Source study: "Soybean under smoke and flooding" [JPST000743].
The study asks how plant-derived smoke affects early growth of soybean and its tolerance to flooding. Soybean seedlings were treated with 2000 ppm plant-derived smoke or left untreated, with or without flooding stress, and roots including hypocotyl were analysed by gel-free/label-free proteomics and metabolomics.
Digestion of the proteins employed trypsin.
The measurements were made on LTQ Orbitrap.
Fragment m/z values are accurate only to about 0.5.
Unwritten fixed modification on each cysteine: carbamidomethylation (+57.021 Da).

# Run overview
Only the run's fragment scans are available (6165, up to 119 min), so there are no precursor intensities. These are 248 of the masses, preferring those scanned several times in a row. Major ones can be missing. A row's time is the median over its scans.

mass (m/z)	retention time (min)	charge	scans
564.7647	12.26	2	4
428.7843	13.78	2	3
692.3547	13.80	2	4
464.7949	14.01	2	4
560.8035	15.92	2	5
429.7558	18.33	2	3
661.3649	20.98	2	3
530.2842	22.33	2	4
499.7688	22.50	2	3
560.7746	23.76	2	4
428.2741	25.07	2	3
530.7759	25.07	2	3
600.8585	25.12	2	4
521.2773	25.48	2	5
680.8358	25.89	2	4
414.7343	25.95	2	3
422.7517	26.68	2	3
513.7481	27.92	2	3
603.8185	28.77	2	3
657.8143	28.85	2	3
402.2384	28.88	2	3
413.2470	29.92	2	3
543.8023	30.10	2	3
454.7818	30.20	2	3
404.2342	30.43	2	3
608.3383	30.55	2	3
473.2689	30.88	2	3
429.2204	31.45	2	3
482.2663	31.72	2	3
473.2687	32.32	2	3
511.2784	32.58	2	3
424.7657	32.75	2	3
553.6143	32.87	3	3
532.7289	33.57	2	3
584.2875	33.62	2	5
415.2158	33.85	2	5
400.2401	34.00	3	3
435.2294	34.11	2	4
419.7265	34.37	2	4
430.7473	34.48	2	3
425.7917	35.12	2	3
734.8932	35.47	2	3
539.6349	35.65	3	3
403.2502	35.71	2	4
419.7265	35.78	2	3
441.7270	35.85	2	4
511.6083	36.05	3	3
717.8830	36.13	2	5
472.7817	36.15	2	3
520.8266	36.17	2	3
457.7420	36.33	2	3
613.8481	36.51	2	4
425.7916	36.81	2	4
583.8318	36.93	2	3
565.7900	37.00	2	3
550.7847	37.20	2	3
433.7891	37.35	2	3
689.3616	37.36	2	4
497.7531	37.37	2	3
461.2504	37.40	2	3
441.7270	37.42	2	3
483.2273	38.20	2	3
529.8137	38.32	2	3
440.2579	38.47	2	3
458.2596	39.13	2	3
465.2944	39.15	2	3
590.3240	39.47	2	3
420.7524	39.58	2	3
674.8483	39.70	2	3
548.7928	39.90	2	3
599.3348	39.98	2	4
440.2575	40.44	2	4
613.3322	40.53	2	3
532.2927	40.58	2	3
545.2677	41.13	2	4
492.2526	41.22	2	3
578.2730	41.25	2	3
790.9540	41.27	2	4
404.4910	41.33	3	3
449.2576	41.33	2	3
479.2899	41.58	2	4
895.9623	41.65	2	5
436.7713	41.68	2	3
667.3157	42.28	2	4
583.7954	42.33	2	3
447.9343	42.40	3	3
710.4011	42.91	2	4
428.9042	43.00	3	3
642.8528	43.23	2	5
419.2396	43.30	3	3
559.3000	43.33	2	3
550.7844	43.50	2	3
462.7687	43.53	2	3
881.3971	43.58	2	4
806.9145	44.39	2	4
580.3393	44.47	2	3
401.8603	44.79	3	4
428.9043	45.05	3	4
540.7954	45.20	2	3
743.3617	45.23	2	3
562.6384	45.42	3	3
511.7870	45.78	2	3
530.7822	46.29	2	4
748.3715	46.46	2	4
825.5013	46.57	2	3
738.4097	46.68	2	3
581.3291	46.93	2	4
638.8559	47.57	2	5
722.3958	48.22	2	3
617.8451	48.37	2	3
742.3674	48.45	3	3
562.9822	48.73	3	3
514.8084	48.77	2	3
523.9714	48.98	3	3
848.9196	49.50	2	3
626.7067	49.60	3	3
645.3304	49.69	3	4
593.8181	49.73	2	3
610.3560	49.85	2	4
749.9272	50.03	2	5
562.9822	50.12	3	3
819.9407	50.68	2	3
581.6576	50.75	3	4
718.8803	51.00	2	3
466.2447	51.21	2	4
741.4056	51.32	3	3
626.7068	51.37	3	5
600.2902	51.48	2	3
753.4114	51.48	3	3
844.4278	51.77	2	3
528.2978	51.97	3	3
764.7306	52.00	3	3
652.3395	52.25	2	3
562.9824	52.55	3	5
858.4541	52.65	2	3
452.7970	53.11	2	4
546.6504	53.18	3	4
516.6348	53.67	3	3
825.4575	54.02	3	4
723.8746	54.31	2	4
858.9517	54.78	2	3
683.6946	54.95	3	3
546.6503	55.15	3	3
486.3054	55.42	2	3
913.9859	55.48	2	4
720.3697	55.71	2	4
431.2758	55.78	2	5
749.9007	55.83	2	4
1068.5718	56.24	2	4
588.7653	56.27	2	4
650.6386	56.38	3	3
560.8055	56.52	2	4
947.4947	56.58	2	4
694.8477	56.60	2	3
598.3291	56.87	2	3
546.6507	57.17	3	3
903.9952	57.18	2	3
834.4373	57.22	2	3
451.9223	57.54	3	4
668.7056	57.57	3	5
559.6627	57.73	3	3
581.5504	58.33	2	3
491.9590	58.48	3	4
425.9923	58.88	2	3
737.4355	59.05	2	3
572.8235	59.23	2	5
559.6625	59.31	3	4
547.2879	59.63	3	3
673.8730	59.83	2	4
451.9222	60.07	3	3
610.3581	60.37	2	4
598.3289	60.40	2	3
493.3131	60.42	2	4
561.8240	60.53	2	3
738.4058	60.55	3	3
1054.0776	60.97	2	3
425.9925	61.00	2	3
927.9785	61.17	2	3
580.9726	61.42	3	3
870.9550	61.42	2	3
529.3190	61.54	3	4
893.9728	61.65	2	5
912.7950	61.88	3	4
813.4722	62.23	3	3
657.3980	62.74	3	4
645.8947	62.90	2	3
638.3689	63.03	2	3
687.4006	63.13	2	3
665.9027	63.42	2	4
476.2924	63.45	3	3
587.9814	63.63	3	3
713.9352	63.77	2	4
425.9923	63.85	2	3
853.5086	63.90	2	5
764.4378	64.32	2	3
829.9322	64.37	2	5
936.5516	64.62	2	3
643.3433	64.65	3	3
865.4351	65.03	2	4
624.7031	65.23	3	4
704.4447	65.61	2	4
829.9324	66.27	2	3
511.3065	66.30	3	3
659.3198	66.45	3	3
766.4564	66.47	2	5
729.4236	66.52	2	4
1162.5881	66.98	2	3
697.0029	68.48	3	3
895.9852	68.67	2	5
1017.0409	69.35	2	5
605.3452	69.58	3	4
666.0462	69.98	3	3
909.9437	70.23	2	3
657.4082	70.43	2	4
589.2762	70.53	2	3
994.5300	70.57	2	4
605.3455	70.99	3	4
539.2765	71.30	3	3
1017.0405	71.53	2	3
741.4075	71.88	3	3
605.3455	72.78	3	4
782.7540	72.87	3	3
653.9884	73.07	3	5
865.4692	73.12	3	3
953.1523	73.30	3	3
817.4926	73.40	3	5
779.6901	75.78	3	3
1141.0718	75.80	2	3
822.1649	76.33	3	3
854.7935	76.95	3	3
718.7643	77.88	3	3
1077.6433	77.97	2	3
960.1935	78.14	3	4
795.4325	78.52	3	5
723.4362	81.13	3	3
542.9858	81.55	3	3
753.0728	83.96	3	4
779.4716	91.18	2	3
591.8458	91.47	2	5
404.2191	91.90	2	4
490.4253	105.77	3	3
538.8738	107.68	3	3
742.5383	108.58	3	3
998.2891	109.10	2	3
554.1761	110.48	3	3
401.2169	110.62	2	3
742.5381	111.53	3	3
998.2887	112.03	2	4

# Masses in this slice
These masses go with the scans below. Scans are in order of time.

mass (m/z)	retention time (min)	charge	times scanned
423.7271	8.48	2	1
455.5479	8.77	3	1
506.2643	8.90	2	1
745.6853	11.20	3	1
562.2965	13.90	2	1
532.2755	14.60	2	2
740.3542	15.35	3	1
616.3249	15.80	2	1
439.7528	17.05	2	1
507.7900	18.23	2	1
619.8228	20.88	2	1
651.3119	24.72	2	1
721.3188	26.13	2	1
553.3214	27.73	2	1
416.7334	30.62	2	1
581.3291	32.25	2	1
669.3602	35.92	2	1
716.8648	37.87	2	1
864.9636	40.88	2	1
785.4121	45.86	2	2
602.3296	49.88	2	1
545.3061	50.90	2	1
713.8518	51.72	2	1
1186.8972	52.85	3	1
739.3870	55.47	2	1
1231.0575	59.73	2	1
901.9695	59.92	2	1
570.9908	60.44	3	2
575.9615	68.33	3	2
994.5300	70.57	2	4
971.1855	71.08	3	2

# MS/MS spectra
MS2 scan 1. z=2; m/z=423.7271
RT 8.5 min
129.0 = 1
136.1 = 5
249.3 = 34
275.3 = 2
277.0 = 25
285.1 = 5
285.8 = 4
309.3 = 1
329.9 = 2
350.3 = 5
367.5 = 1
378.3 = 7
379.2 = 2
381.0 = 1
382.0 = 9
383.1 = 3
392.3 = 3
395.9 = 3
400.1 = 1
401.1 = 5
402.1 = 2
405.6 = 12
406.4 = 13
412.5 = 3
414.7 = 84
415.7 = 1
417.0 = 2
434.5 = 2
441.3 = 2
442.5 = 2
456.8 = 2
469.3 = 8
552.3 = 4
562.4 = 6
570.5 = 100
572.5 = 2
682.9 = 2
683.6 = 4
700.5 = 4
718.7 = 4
Fragment matches:
275.3,y3 +GAK
412.5,y4 +H
469.3,y5 +G
570.5,y6 +T
285.8,y6++
683.6,y7 +L
378.3,b3 +YLT
572.5,b5 +GH
700.5,b7 +GA
552.3,y6-H2O
249.3,a2
350.3,a3
277.0,y6-H2O++ or b2
414.7,prec-H2O++
379.2,b3 isotope
Candidate: YLTGHGAK (99%)

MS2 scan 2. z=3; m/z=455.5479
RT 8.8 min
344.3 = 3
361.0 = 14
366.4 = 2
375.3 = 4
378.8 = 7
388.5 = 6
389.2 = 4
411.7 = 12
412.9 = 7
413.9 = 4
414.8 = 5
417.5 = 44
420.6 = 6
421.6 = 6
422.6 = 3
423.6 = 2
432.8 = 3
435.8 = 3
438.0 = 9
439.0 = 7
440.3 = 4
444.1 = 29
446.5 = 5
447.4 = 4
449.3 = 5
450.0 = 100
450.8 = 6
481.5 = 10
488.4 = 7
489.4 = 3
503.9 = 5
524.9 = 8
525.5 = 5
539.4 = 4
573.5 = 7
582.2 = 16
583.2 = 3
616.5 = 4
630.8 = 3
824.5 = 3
Fragment matches:
488.4,y4
824.5,y7 +HAQ
481.5,y8++ +H
524.9,y9++ +S
582.2,y10++ +N
417.5,y11+++ +S
375.3,b7++
450.0,prec-H2O+++
Candidate: DSNSHHAQEALR (99%)

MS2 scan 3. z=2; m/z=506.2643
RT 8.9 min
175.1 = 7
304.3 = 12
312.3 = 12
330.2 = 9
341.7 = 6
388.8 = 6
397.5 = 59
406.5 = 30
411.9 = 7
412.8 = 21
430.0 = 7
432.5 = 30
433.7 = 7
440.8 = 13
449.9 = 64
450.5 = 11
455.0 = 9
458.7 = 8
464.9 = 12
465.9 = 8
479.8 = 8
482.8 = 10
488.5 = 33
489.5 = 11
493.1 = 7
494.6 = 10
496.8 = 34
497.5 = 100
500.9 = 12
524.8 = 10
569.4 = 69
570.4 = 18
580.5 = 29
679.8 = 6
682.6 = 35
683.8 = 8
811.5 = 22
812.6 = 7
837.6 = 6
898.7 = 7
Fragment matches:
175.1,y1 +R
304.3,y2 +E
432.5,y3 +Q
569.4,y4 +H
682.6,y5 +I
341.7,y5++
811.5,y6 +E
406.5,y6++
898.7,y7 +S
449.9,y7++
330.2,b3 +ISE
580.5,b5 +IH
837.6,b7 +QE
397.5,y6-H2O++
312.3,b3-H2O
497.5,prec-H2O++
433.7,y3 isotope
570.4,y4 isotope
812.6,y6 isotope
Candidate: ISEIHQER (99%)

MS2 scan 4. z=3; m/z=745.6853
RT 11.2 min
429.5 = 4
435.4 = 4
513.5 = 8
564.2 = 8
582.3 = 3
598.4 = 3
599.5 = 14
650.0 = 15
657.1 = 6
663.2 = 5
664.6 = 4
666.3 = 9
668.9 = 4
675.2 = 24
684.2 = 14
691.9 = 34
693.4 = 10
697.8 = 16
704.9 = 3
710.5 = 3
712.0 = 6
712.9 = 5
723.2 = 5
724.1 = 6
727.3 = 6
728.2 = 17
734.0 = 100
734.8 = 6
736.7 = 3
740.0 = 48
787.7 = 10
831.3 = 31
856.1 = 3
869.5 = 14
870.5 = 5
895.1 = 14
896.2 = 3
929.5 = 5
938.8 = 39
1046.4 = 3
Fragment matches:
869.5,y9
435.4,y9++
513.5,y10++ +R
564.2,y11++ +T
599.5,y12++ +A
650.0,y13++ +T
693.4,y14++ +S
787.7,y16++ +ST
831.3,y17++ +S
895.1,y18++ +Q
938.8,y19++ +S
697.8,y21+++ +SQ
675.2,b14-H2O++ or b14-NH3++
684.2,b14++ or y14-H2O++
740.0,prec-H2O+++
870.5,y9 isotope
Candidate: GSSQSQSSTSTATRPGPAGM[Oxidation]APR (95%)

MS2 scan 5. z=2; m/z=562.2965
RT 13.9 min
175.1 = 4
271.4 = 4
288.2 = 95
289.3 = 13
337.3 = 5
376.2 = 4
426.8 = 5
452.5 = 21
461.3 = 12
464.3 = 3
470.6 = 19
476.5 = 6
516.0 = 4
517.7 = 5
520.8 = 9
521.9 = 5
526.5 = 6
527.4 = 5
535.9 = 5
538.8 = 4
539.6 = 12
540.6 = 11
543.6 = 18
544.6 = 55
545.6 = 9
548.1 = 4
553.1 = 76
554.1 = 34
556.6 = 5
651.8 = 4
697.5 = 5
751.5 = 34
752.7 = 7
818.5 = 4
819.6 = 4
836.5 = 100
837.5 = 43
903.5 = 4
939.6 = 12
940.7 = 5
Fragment matches:
175.1,y1 +R
288.2,y2 +I
751.5,y6
426.8,y7++ +T
939.6,y8 +S
836.5,b8
271.4,y2-NH3
461.3,y8-H2O++
452.5,b5-H2O
818.5,b8-H2O
819.6,b8-NH3
470.6,y8++ or b5
553.1,prec-H2O++
752.7,y6 isotope
837.5,b8 isotope
940.7,y8 isotope
Candidate: ALSTPNHDIR (99%)

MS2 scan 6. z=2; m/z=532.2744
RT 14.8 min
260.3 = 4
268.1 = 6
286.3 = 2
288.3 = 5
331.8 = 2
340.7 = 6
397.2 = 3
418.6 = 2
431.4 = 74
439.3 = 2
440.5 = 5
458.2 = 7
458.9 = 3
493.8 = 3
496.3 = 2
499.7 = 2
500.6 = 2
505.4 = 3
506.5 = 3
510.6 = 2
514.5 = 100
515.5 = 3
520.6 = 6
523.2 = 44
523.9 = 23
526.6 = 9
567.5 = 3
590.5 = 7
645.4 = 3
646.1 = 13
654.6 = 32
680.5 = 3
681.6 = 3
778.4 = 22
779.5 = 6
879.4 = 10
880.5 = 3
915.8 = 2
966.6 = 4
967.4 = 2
Fragment matches:
397.2,y3 +SYK
496.3,y4 +V
567.5,y5 +A
681.6,y6 +N
778.4,y7 +P
879.4,y8 +T
440.5,y8++
966.6,y9 +S
286.3,b3 +PST
431.4,y8-H2O++
268.1,b3-H2O
523.2,prec-H2O++
779.5,y7 isotope
880.5,y8 isotope
967.4,y9 isotope
Candidate: PSTPNAVSYK (99%)

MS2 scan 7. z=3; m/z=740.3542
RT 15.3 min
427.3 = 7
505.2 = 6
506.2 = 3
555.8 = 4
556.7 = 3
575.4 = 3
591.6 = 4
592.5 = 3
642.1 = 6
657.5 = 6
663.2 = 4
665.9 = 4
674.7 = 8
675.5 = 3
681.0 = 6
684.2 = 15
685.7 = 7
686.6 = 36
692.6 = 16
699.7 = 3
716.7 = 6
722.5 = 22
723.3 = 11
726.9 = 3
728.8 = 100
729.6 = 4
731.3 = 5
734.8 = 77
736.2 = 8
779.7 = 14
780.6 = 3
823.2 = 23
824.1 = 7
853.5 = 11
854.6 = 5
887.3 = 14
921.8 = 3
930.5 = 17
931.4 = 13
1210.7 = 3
Against scan 4, the neutral mass is about 15.99 Da lighter. Moved by the same mass, divided by the ion's charge: scan 4's y9 to 853.5, y9++ to 427.3, y10++ to 505.2, y13++ to 642.1, y16++ to 779.7.
Fragment matches:
853.5,y9
427.3,y9++
505.2,y10++ +R
642.1,y13++ +TAT
736.2,y15++ +TS
779.7,y16++ +S
823.2,y17++ +S
887.3,y18++ +Q
692.6,y21+++ +SQS
1210.7,b13
684.2,b14++ +R
686.6,y21-H2O+++
731.3,b8-H2O
674.7,b14-H2O++
854.6,y9 isotope
Candidate: GSSQSQSSTSTATRPGPAGMAPR (99%)

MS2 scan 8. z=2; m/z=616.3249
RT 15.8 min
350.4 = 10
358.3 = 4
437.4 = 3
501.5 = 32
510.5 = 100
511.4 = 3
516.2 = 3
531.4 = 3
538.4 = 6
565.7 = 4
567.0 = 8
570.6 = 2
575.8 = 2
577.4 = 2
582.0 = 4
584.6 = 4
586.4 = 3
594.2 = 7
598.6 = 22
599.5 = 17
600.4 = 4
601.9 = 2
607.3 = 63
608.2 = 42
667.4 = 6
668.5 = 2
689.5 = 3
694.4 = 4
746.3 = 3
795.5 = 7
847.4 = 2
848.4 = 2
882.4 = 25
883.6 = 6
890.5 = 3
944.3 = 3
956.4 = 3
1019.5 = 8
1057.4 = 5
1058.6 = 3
Fragment matches:
538.4,y4
667.4,y5 +E
795.5,y6 +Q
882.4,y7 +S
1019.5,y8 +H
510.5,y8++
567.0,y9++ +L
350.4,b3 +VLH
437.4,b4 +S
694.4,b6 +QE
501.5,y8-H2O++
607.3,prec-H2O++
668.5,y5 isotope
Candidate: VLHSQESYIR (99%)

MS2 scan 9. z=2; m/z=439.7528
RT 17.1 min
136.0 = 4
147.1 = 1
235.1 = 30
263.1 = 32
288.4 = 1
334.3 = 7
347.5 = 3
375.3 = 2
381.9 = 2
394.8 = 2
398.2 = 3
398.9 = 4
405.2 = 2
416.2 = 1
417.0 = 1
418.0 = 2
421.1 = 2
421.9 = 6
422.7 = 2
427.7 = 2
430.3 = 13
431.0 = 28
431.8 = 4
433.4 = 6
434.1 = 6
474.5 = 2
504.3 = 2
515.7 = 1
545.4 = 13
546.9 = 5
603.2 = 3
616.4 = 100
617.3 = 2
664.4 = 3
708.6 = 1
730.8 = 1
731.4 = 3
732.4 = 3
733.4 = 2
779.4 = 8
Fragment matches:
375.3,y3 +VEK
474.5,y4 +V
545.4,y5 +A
616.4,y6 +A
779.4,y7 +Y
263.1,b2 +VY
334.3,b3 +A
405.2,b4 +A
504.3,b5 +V
603.2,b6 +V
235.1,a2
431.0,prec-H2O++
136.0,Imm-Y
617.3,y6 isotope
Candidate: VYAAVVEK (99%)

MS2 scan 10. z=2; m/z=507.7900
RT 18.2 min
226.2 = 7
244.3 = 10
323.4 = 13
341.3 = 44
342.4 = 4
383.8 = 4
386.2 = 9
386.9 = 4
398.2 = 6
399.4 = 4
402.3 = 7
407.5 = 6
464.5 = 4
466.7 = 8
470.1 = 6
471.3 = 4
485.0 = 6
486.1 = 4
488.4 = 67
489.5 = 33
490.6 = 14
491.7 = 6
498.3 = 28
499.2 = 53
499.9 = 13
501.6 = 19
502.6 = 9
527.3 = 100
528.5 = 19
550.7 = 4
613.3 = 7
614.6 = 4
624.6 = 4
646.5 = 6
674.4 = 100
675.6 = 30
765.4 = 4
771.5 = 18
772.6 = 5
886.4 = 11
Fragment matches:
244.3,y2 +PK
341.3,y3 +P
488.4,y4 +F
398.2,b3 +RLQ
527.3,b4 +E
674.4,b5 +F
771.5,b6 +P
386.2,b6++
226.2,y2-H2O
323.4,y3-H2O
646.5,a5
499.2,prec-H2O++
675.6,b5 isotope
772.6,b6 isotope
Candidate: RLQEFPPK (98%)

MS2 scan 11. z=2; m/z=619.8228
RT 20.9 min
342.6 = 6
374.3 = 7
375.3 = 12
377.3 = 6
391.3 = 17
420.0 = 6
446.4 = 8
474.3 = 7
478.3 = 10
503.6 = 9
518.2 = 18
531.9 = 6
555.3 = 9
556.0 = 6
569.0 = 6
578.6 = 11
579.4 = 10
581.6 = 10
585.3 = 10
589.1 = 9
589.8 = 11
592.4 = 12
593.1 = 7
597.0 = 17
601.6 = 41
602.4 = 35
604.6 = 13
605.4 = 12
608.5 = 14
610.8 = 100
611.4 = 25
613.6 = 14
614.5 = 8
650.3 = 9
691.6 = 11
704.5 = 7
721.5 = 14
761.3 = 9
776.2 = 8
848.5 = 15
Fragment matches:
478.3,y4
650.3,y6 +AT
721.5,y7 +A
518.2,b5
761.3,b8 +AAT
848.5,b9 +S
374.3,y3-NH3
391.3,y3 or a4
610.8,prec-H2O++
Candidate: LAAYVAATSESR (90%)

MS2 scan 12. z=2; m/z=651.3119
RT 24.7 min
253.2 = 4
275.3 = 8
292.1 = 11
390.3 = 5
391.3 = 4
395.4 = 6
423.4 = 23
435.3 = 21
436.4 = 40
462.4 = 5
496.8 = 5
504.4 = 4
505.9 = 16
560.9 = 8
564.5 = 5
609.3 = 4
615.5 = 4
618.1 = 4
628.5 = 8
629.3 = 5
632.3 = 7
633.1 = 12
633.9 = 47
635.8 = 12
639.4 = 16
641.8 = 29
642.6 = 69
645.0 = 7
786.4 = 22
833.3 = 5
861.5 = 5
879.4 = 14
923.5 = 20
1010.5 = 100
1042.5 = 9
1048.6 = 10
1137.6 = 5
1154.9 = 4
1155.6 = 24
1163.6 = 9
Fragment matches:
423.4,y3 +YIK
639.4,y5 +SE
786.4,y6 +F
923.5,y7 +H
462.4,y7++
1010.5,y8 +S
505.9,y8++
292.1,b2 +YQ
879.4,b7
1042.5,b8 +Y
1155.6,b9 +I
496.8,y8-H2O++
560.9,y9-H2O++
275.3,b2-NH3
861.5,b7-H2O
1137.6,b9-H2O
642.6,prec-H2O++
Candidate: YQSHFSEYIK (99%)

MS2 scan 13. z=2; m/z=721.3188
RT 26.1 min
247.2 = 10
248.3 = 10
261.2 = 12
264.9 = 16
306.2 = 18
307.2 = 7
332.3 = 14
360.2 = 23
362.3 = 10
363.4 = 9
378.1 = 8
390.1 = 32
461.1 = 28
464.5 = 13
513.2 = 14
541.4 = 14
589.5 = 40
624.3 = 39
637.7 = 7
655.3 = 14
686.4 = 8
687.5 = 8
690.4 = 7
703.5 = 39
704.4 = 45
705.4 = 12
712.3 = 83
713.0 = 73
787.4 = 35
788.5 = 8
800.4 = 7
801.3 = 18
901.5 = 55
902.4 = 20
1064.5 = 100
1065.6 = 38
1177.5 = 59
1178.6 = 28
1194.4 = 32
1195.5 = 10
Fragment matches:
464.5,y4
624.3,y5 +C
787.4,y6 +Y
901.5,y7 +N
1064.5,y8 +Y
1177.5,y9 +I
589.5,y9++
264.9,b2 +YT
378.1,b3 +I
541.4,b4 +Y
655.3,b5 +N
1194.4,b9
247.2,b2-H2O
360.2,b3-H2O
800.4,b6-H2O
801.3,b6-NH3
513.2,a4
712.3,prec-H2O++
788.5,y6 isotope
902.4,y7 isotope
1065.6,y8 isotope
1178.6,y9 isotope
1195.5,b9 isotope
Candidate: YTIYNYCTDTK (99%)

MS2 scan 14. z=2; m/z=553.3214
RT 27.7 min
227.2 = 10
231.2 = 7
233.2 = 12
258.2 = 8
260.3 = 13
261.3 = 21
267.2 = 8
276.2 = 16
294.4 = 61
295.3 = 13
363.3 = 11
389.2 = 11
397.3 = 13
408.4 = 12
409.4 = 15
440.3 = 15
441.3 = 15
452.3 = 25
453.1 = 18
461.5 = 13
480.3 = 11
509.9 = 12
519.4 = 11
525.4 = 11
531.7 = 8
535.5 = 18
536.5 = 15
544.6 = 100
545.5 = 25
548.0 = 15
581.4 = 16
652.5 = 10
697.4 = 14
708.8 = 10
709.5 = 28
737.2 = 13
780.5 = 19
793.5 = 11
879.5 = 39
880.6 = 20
Fragment matches:
409.4,y3 +YAR
480.3,y4 +A
581.4,y5 +T
652.5,y6 +A
709.5,y7 +G
780.5,y8 +A
879.5,y9 +V
440.3,y9++
227.2,b2 +LI
397.3,b4 +VA
525.4,b6 +GA
697.4,b8 +TA
544.6,prec-H2O++
880.6,y9 isotope
Candidate: LIVAGATAYAR (99%)

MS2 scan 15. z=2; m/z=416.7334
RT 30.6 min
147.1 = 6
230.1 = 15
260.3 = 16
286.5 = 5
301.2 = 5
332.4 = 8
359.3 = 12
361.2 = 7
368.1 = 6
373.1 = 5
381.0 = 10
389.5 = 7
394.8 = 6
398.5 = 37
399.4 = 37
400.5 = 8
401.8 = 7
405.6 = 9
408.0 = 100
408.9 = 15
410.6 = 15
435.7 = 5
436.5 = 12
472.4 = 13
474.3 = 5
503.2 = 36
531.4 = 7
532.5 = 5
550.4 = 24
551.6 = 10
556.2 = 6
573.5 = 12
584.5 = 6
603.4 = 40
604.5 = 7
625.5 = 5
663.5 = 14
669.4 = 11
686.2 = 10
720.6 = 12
Fragment matches:
147.1,y1 +K
260.3,y2 +L
359.3,y3 +V
472.4,y4 +L
603.4,y5 +M
230.1,b2 +DN
361.2,b3 +M
474.3,b4 +L
686.2,b6 +VL
556.2,b5-NH3
669.4,b6-NH3
408.0,prec-H2O++
604.5,y5 isotope
Candidate: DNMLVLK (98%)

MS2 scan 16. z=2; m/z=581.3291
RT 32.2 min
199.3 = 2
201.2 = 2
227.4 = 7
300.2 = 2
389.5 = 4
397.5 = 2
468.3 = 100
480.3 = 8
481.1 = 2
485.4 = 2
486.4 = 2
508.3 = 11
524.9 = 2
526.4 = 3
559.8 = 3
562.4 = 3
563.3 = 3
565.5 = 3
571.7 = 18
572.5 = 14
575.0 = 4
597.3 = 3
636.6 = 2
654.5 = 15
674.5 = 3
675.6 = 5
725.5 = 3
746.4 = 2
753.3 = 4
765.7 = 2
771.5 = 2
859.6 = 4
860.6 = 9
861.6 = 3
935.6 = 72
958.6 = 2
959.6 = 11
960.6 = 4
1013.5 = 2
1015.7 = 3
Fragment matches:
397.5,y3 +YSK
526.4,y4 +E
597.3,y5 +A
654.5,y6 +G
725.5,y7 +A
935.6,y9 +PL
468.3,y9++
227.4,b2 +IL
565.5,b6
636.6,b7 +A
765.7,b8 +E
1015.7,b10 +YS
199.3,a2
508.3,b5 or y4-H2O
Candidate: ILPLAGAEYSK (99%)

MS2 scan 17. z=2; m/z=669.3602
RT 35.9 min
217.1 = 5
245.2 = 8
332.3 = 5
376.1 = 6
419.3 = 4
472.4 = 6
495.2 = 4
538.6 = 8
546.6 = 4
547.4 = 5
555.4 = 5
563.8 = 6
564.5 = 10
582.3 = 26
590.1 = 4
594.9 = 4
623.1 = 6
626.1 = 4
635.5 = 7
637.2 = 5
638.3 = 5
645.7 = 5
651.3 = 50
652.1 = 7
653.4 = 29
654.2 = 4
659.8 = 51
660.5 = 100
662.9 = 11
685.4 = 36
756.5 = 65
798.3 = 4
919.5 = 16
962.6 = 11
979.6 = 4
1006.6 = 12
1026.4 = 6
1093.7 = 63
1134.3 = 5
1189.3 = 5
Fragment matches:
685.4,y7
756.5,y8 +A
919.5,y9 +Y
1006.6,y10 +S
1093.7,y11 +S
547.4,y11++
245.2,b2 +ML
332.3,b3 +S
419.3,b4 +S
582.3,b5 +Y
653.4,b6 +A
962.6,b9 +PVI
472.4,y5-NH3
538.6,y11-H2O++
594.9,y12-H2O++
564.5,b5-H2O
217.1,a2
660.5,prec-H2O++
654.2,b6 isotope
Candidate: MLSSYAPVISAAK (99%)

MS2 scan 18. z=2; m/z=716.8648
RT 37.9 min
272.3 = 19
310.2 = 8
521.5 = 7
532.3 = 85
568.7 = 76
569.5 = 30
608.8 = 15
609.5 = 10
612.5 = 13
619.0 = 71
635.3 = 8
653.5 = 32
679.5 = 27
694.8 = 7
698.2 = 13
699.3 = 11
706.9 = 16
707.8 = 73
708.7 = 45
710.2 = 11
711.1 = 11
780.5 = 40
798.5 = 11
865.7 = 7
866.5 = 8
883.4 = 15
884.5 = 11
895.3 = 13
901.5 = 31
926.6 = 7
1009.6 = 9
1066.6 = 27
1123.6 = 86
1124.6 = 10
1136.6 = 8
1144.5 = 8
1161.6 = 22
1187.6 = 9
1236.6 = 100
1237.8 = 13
Fragment matches:
272.3,y2 +PR
532.3,y4 +PY
679.5,y5 +F
780.5,y6 +T
1009.6,y8 +ND
1066.6,y9 +G
1123.6,y10 +G
1236.6,y11 +L
619.0,y11++
310.2,b3 +PVL
653.5,b7
901.5,b9 +TF
1161.6,b11 +PY
521.5,b6-NH3
635.3,b7-H2O
883.4,b9-H2O
1144.5,b11-NH3
707.8,prec-H2O++
1124.6,y10 isotope
1237.8,y11 isotope
Candidate: PVLGGNDTFPYPR (99%)

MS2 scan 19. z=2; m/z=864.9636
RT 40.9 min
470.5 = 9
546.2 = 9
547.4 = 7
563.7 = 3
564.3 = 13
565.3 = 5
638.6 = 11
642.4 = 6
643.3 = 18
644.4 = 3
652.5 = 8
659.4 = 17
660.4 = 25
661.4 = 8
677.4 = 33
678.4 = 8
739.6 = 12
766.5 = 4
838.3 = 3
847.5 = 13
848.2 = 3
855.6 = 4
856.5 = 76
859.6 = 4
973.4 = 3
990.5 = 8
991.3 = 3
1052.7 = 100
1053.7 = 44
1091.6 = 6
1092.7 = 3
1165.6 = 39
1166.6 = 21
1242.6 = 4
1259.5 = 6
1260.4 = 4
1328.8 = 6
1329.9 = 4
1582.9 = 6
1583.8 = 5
Fragment matches:
470.5,y4
638.6,y6 +PA
739.6,y7 +T
1052.7,y10 +PSE
1165.6,y11 +L
1328.8,y12 +Y
564.3,b5
677.4,b6 +L
990.5,b9 +PSE
1091.6,b10 +T
1259.5,b12 +PA
1582.9,b15 +PLL
546.2,b5-H2O
659.4,b6-H2O
660.4,b6-NH3
973.4,b9-NH3
1242.6,b12-NH3
565.3,b5 isotope
661.4,b6-NH3 isotope
678.4,b6 isotope
991.3,b9 isotope
1053.7,y10 isotope
1092.7,b10 isotope
1166.6,y11 isotope
1260.4,b12 isotope
1329.9,y12 isotope
1583.8,b15 isotope
Candidate: ANNTYLPSETPAPLLK (90%)

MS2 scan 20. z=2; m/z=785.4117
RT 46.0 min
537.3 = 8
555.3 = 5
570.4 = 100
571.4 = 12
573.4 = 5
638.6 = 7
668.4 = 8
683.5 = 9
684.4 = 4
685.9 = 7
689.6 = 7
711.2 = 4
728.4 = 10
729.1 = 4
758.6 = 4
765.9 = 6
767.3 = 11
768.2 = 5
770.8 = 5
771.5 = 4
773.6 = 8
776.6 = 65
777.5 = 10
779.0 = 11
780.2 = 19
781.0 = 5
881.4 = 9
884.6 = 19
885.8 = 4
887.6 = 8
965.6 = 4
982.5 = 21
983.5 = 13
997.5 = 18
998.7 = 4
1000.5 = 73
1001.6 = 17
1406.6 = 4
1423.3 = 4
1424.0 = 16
Fragment matches:
570.4,y4
683.5,y5 +I
884.6,y7 +SN
997.5,y8 +L
573.4,b6
773.6,b8 +LS
887.6,b9 +N
1000.5,b10 +I
1424.0,b13 +PYY
555.3,b6-H2O
668.4,b7-H2O
982.5,b10-H2O
776.6,prec-H2O++
571.4,y4 isotope
684.4,y5 isotope
983.5,b10-H2O isotope
998.7,y8 isotope
1001.6,b10 isotope
Candidate: SIDGTVLSNIPYYK (90%)

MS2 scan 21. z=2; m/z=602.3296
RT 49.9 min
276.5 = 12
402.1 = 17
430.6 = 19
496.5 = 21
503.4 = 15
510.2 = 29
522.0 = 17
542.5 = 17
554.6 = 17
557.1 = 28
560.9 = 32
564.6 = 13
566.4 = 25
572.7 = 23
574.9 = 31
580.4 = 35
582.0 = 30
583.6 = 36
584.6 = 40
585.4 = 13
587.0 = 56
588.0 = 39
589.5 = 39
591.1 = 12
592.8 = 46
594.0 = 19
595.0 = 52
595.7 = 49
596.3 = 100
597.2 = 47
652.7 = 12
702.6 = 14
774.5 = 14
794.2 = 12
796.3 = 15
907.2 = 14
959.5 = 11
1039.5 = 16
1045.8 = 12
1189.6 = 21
Fragment matches:
774.5,b6
1039.5,b9-H2O
Candidate: NVLNFWPSVK (60%)

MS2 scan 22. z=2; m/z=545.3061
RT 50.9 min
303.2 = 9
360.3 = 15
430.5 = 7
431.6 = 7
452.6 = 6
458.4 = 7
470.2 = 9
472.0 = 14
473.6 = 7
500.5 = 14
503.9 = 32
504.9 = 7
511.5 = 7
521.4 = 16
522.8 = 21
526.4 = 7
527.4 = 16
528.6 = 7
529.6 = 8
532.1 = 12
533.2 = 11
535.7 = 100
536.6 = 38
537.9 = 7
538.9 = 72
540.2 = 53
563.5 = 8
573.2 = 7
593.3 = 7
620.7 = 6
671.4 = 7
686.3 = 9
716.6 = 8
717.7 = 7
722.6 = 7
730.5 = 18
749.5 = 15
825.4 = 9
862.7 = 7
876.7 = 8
Fragment matches:
303.2,y2 +QR
360.3,y3 +G
749.5,y6 +EFL
862.7,y7 +L
470.2,b5
730.5,b7 +FL
Candidate: GGLLEFLGQR (99%)

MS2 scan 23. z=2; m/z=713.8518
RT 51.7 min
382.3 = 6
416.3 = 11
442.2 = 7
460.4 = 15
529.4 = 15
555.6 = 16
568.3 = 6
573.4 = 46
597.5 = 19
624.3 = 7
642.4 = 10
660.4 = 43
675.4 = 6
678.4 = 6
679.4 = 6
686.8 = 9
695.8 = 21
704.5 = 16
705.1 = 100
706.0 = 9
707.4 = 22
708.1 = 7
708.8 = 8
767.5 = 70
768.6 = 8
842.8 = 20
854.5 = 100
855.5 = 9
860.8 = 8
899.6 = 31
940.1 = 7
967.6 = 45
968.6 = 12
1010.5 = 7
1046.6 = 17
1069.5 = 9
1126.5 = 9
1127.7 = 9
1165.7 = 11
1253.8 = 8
Fragment matches:
767.5,y6
854.5,y7 +S
967.6,y8 +L
460.4,b5
573.4,b6 +L
660.4,b7 +S
1165.7,b11
442.2,b5-H2O
642.4,b7-H2O
705.1,prec-H2O++
768.6,y6 isotope
855.5,y7 isotope
968.6,y8 isotope
Candidate: DSSGLLSPFNFSR (90%)

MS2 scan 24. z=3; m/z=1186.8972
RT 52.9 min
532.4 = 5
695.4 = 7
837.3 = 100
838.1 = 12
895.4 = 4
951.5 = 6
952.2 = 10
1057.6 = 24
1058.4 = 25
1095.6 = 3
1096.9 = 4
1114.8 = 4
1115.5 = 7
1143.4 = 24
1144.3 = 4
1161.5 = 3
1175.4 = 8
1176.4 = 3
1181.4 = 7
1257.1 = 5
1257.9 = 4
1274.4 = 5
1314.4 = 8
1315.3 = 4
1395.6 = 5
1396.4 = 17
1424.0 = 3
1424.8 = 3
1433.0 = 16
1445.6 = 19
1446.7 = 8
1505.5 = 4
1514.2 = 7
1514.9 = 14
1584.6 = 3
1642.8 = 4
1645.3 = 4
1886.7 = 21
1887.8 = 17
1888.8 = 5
Fragment matches:
532.4,y4
695.4,y5 +Y
895.4,y7 +SI
837.3,y15++
951.5,y18++ +GGD
1057.6,y20++ +PD
1114.8,y21++ +N
1257.1,y24++ +DLG
1395.6,y26++ +YN
1584.6,y29++ +YDV
1161.5,b9
1274.4,b10 +L
1445.6,b12 +GN
1886.7,b17
1175.4,b21++
1433.0,b27++
1514.2,b28++ +Y
1143.4,y22++ or b9-H2O
1314.4,y25++ or b11-NH3
1446.7,b12 isotope
1887.8,b17 isotope
Candidate: IYDYDVYNDLGNPDGGDPRPILGGSSIYPYPR (90%)

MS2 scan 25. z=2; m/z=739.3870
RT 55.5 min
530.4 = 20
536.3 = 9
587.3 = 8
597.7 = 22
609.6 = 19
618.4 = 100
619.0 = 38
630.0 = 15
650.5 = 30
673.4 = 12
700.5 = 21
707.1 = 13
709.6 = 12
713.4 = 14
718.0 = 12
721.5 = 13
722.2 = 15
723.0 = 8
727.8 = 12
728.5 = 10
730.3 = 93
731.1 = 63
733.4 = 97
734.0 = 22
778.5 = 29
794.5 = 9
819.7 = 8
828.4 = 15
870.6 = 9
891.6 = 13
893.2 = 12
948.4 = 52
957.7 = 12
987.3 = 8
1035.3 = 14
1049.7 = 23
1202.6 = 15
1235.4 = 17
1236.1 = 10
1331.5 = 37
Fragment matches:
536.3,y4
650.5,y5 +N
778.5,y6 +Q
891.6,y7 +L
948.4,y8 +G
1049.7,y9 +T
618.4,y10++ +W
530.4,b4
587.3,b5 +G
700.5,b6 +L
828.4,b7 +Q
1202.6,b10 +NFL
1331.5,b11 +E
730.3,prec-H2O++
Candidate: LEWTGLQNFLEK (99%)

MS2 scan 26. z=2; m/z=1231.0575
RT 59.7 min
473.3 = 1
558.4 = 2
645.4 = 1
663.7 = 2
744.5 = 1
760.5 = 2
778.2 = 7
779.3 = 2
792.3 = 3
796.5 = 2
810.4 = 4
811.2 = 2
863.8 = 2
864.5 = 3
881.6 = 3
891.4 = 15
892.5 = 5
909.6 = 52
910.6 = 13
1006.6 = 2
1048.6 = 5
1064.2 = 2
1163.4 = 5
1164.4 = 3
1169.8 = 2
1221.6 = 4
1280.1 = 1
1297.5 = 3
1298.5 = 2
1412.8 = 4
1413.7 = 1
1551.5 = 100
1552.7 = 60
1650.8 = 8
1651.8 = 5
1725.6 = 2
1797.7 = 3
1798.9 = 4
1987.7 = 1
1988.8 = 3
Fragment matches:
473.3,y3 +YYK
1048.6,y8
1163.4,y9 +D
1552.7,y12 +PYQ[Deamidated]
1798.9,y14 +FV
810.4,b7
909.6,b8 +V
1006.6,b9 +P
1988.8,b17
645.4,b6-H2O
792.3,b7-H2O
891.4,b8-H2O
881.6,a8
811.2,b7 isotope
892.5,b8-H2O isotope
910.6,b8 isotope
1164.4,y9 isotope
Candidate: GYISELFVPYQ[Deamidated]DPTDDFYYK (80%)

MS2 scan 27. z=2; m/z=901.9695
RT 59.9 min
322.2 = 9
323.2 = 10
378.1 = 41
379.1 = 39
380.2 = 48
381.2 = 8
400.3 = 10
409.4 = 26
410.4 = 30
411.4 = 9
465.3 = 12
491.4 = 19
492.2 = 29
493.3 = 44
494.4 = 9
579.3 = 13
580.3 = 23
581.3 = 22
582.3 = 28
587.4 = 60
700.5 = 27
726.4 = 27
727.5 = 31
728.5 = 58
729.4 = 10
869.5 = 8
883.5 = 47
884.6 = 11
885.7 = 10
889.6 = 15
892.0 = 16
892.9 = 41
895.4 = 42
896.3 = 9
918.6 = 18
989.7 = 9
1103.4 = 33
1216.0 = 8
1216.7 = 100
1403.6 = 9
Fragment matches:
587.4,y5
700.5,y6 +L
918.6,y8 +FA
989.7,y9 +A
400.3,b3 +NWV
1216.7,b11
579.3,y11-H2O++
892.9,prec-H2O++
Candidate: NWVLDGEAFALPETLK (90%)

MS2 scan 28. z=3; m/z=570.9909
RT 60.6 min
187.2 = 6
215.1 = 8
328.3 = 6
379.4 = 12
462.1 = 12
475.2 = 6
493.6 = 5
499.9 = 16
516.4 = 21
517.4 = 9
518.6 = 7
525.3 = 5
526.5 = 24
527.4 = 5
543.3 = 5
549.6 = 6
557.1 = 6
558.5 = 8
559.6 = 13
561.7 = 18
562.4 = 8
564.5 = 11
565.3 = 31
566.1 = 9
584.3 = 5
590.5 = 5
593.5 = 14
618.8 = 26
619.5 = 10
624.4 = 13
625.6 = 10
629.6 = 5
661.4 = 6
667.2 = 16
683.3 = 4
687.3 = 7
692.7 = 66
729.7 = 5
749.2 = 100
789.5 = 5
Fragment matches:
379.4,y3 +GFR
526.5,y4 +F
462.1,y8++
590.5,y10++ +EK
618.8,y11++ +G
692.7,y12++ +F
749.2,y13++ +L
499.9,y13+++
215.1,b2 +TL
328.3,b3 +L
661.4,b6 +FGE
789.5,b7 +K
493.6,b9++ +PV
593.5,b11++ +TV
667.2,b12++ +F
187.2,a2
565.3,prec-H2O+++
527.4,y4 isotope
Candidate: TLLFGEKPVTVFGFR (99%)

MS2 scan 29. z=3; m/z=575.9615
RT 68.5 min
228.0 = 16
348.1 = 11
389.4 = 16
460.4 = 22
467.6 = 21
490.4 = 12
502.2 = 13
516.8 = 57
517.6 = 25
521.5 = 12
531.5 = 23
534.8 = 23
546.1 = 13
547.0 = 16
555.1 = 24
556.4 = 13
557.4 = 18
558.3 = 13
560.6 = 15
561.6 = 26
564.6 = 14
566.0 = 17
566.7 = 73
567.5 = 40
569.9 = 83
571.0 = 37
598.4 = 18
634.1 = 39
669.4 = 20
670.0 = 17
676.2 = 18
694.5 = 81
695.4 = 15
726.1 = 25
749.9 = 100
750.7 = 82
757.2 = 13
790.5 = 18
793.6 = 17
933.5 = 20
Fragment matches:
389.4,y3 +LEK
460.4,y4 +A
531.5,y5 +A
694.5,y6 +Y
348.1,y6++
793.6,y7 +V
749.9,y14++
561.6,b5
933.5,b9
467.6,b9++
516.8,b10++ +V
598.4,b11++ +Y
634.1,b12++ +A
669.4,b13++ +A
726.1,b14++ +L
790.5,b15++ +E
490.4,b4 or y9++
695.4,y6 isotope
Candidate: NLFDASVDAVYAALEK (99%)

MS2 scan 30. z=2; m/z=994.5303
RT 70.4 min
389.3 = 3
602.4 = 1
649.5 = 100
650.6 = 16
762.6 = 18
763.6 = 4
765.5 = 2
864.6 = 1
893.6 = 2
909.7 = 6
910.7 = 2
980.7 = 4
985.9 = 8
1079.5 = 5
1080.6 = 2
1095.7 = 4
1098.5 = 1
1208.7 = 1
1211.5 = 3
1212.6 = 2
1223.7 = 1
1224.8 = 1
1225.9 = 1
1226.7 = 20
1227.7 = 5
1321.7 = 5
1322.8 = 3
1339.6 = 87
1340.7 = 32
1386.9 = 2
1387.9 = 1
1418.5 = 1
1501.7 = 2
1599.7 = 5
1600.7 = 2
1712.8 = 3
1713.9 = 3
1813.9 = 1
Fragment matches:
389.3,y3 +LTR
649.5,y5 +PY
762.6,y6 +I
909.7,y7 +F
980.7,y8 +A
1095.7,y9 +D
602.4,b5
765.5,b6 +Y
893.6,b7 +Q
1079.5,b9 +DA
1226.7,b10 +F
1339.6,b11 +I
1599.7,b13 +PY
1712.8,b14 +L
1813.9,b15 +T
1208.7,b10-H2O
1321.7,b11-H2O
650.6,y5 isotope
763.6,y6 isotope
910.7,y7 isotope
1080.6,b9 isotope
1227.7,b10 isotope
1340.7,b11 isotope
1600.7,b13 isotope
1713.9,b14 isotope
Candidate: LFILDYQDAFIPYLTR (99%)

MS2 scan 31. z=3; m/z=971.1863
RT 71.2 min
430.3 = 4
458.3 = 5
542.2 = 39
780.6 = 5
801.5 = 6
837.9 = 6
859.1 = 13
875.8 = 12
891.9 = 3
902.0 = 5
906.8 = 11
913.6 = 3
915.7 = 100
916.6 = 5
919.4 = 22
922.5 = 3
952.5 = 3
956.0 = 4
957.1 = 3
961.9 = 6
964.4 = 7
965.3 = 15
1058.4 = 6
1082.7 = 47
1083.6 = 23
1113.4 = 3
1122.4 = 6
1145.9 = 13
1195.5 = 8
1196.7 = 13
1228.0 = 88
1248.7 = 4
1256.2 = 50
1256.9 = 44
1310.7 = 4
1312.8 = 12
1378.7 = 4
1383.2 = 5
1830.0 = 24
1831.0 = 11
Fragment matches:
1082.7,y11
542.2,y11++
1195.5,y12 +I
1310.7,y13 +D
1228.0,y23++
1256.2,y24++ +G
1312.8,y25++ +L
875.8,y25+++
919.4,y26+++ +M
952.5,y27+++ +V
458.3,b5
801.5,b15++
859.1,b16++ +D
1830.0,b17 +I
915.7,b17++
964.4,b18++ +P
1383.2,b27++
906.8,b17-H2O++
430.3,a5
965.3,prec-H2O+++
1831.0,b17 isotope
Candidate: GVMLGPDQPVILHMLDIPPAAESLNGVK (90%)

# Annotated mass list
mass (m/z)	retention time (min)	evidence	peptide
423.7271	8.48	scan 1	YLTGHGAK
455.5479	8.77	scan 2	DSNSHHAQEALR
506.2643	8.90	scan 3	ISEIHQER
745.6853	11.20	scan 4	GSSQSQSSTSTATRPGPAGM[Oxidation]APR
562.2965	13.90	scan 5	ALSTPNHDIR
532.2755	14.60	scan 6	PSTPNAVSYK
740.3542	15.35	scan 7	GSSQSQSSTSTATRPGPAGMAPR
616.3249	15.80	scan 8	VLHSQESYIR
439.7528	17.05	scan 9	VYAAVVEK
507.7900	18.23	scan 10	RLQEFPPK
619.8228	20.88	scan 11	LAAYVAATSESR
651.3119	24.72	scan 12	YQSHFSEYIK
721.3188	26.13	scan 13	YTIYNYCTDTK
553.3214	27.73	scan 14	LIVAGATAYAR
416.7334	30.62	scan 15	DNMLVLK
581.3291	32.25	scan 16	ILPLAGAEYSK
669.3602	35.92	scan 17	MLSSYAPVISAAK
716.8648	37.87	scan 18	PVLGGNDTFPYPR
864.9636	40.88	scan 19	ANNTYLPSETPAPLLK
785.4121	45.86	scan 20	SIDGTVLSNIPYYK
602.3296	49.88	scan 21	NVLNFWPSVK (uncertain)
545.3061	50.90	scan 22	GGLLEFLGQR
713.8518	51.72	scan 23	DSSGLLSPFNFSR
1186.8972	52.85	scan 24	IYDYDVYNDLGNPDGGDPRPILGGSSIYPYPR
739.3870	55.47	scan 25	LEWTGLQNFLEK
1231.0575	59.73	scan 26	GYISELFVPYQ[Deamidated]DPTDDFYYK (uncertain)
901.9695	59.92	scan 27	NWVLDGEAFALPETLK
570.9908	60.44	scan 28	TLLFGEKPVTVFGFR
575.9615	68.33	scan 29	NLFDASVDAVYAALEK
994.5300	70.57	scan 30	LFILDYQDAFIPYLTR
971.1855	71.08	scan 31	GVMLGPDQPVILHMLDIPPAAESLNGVK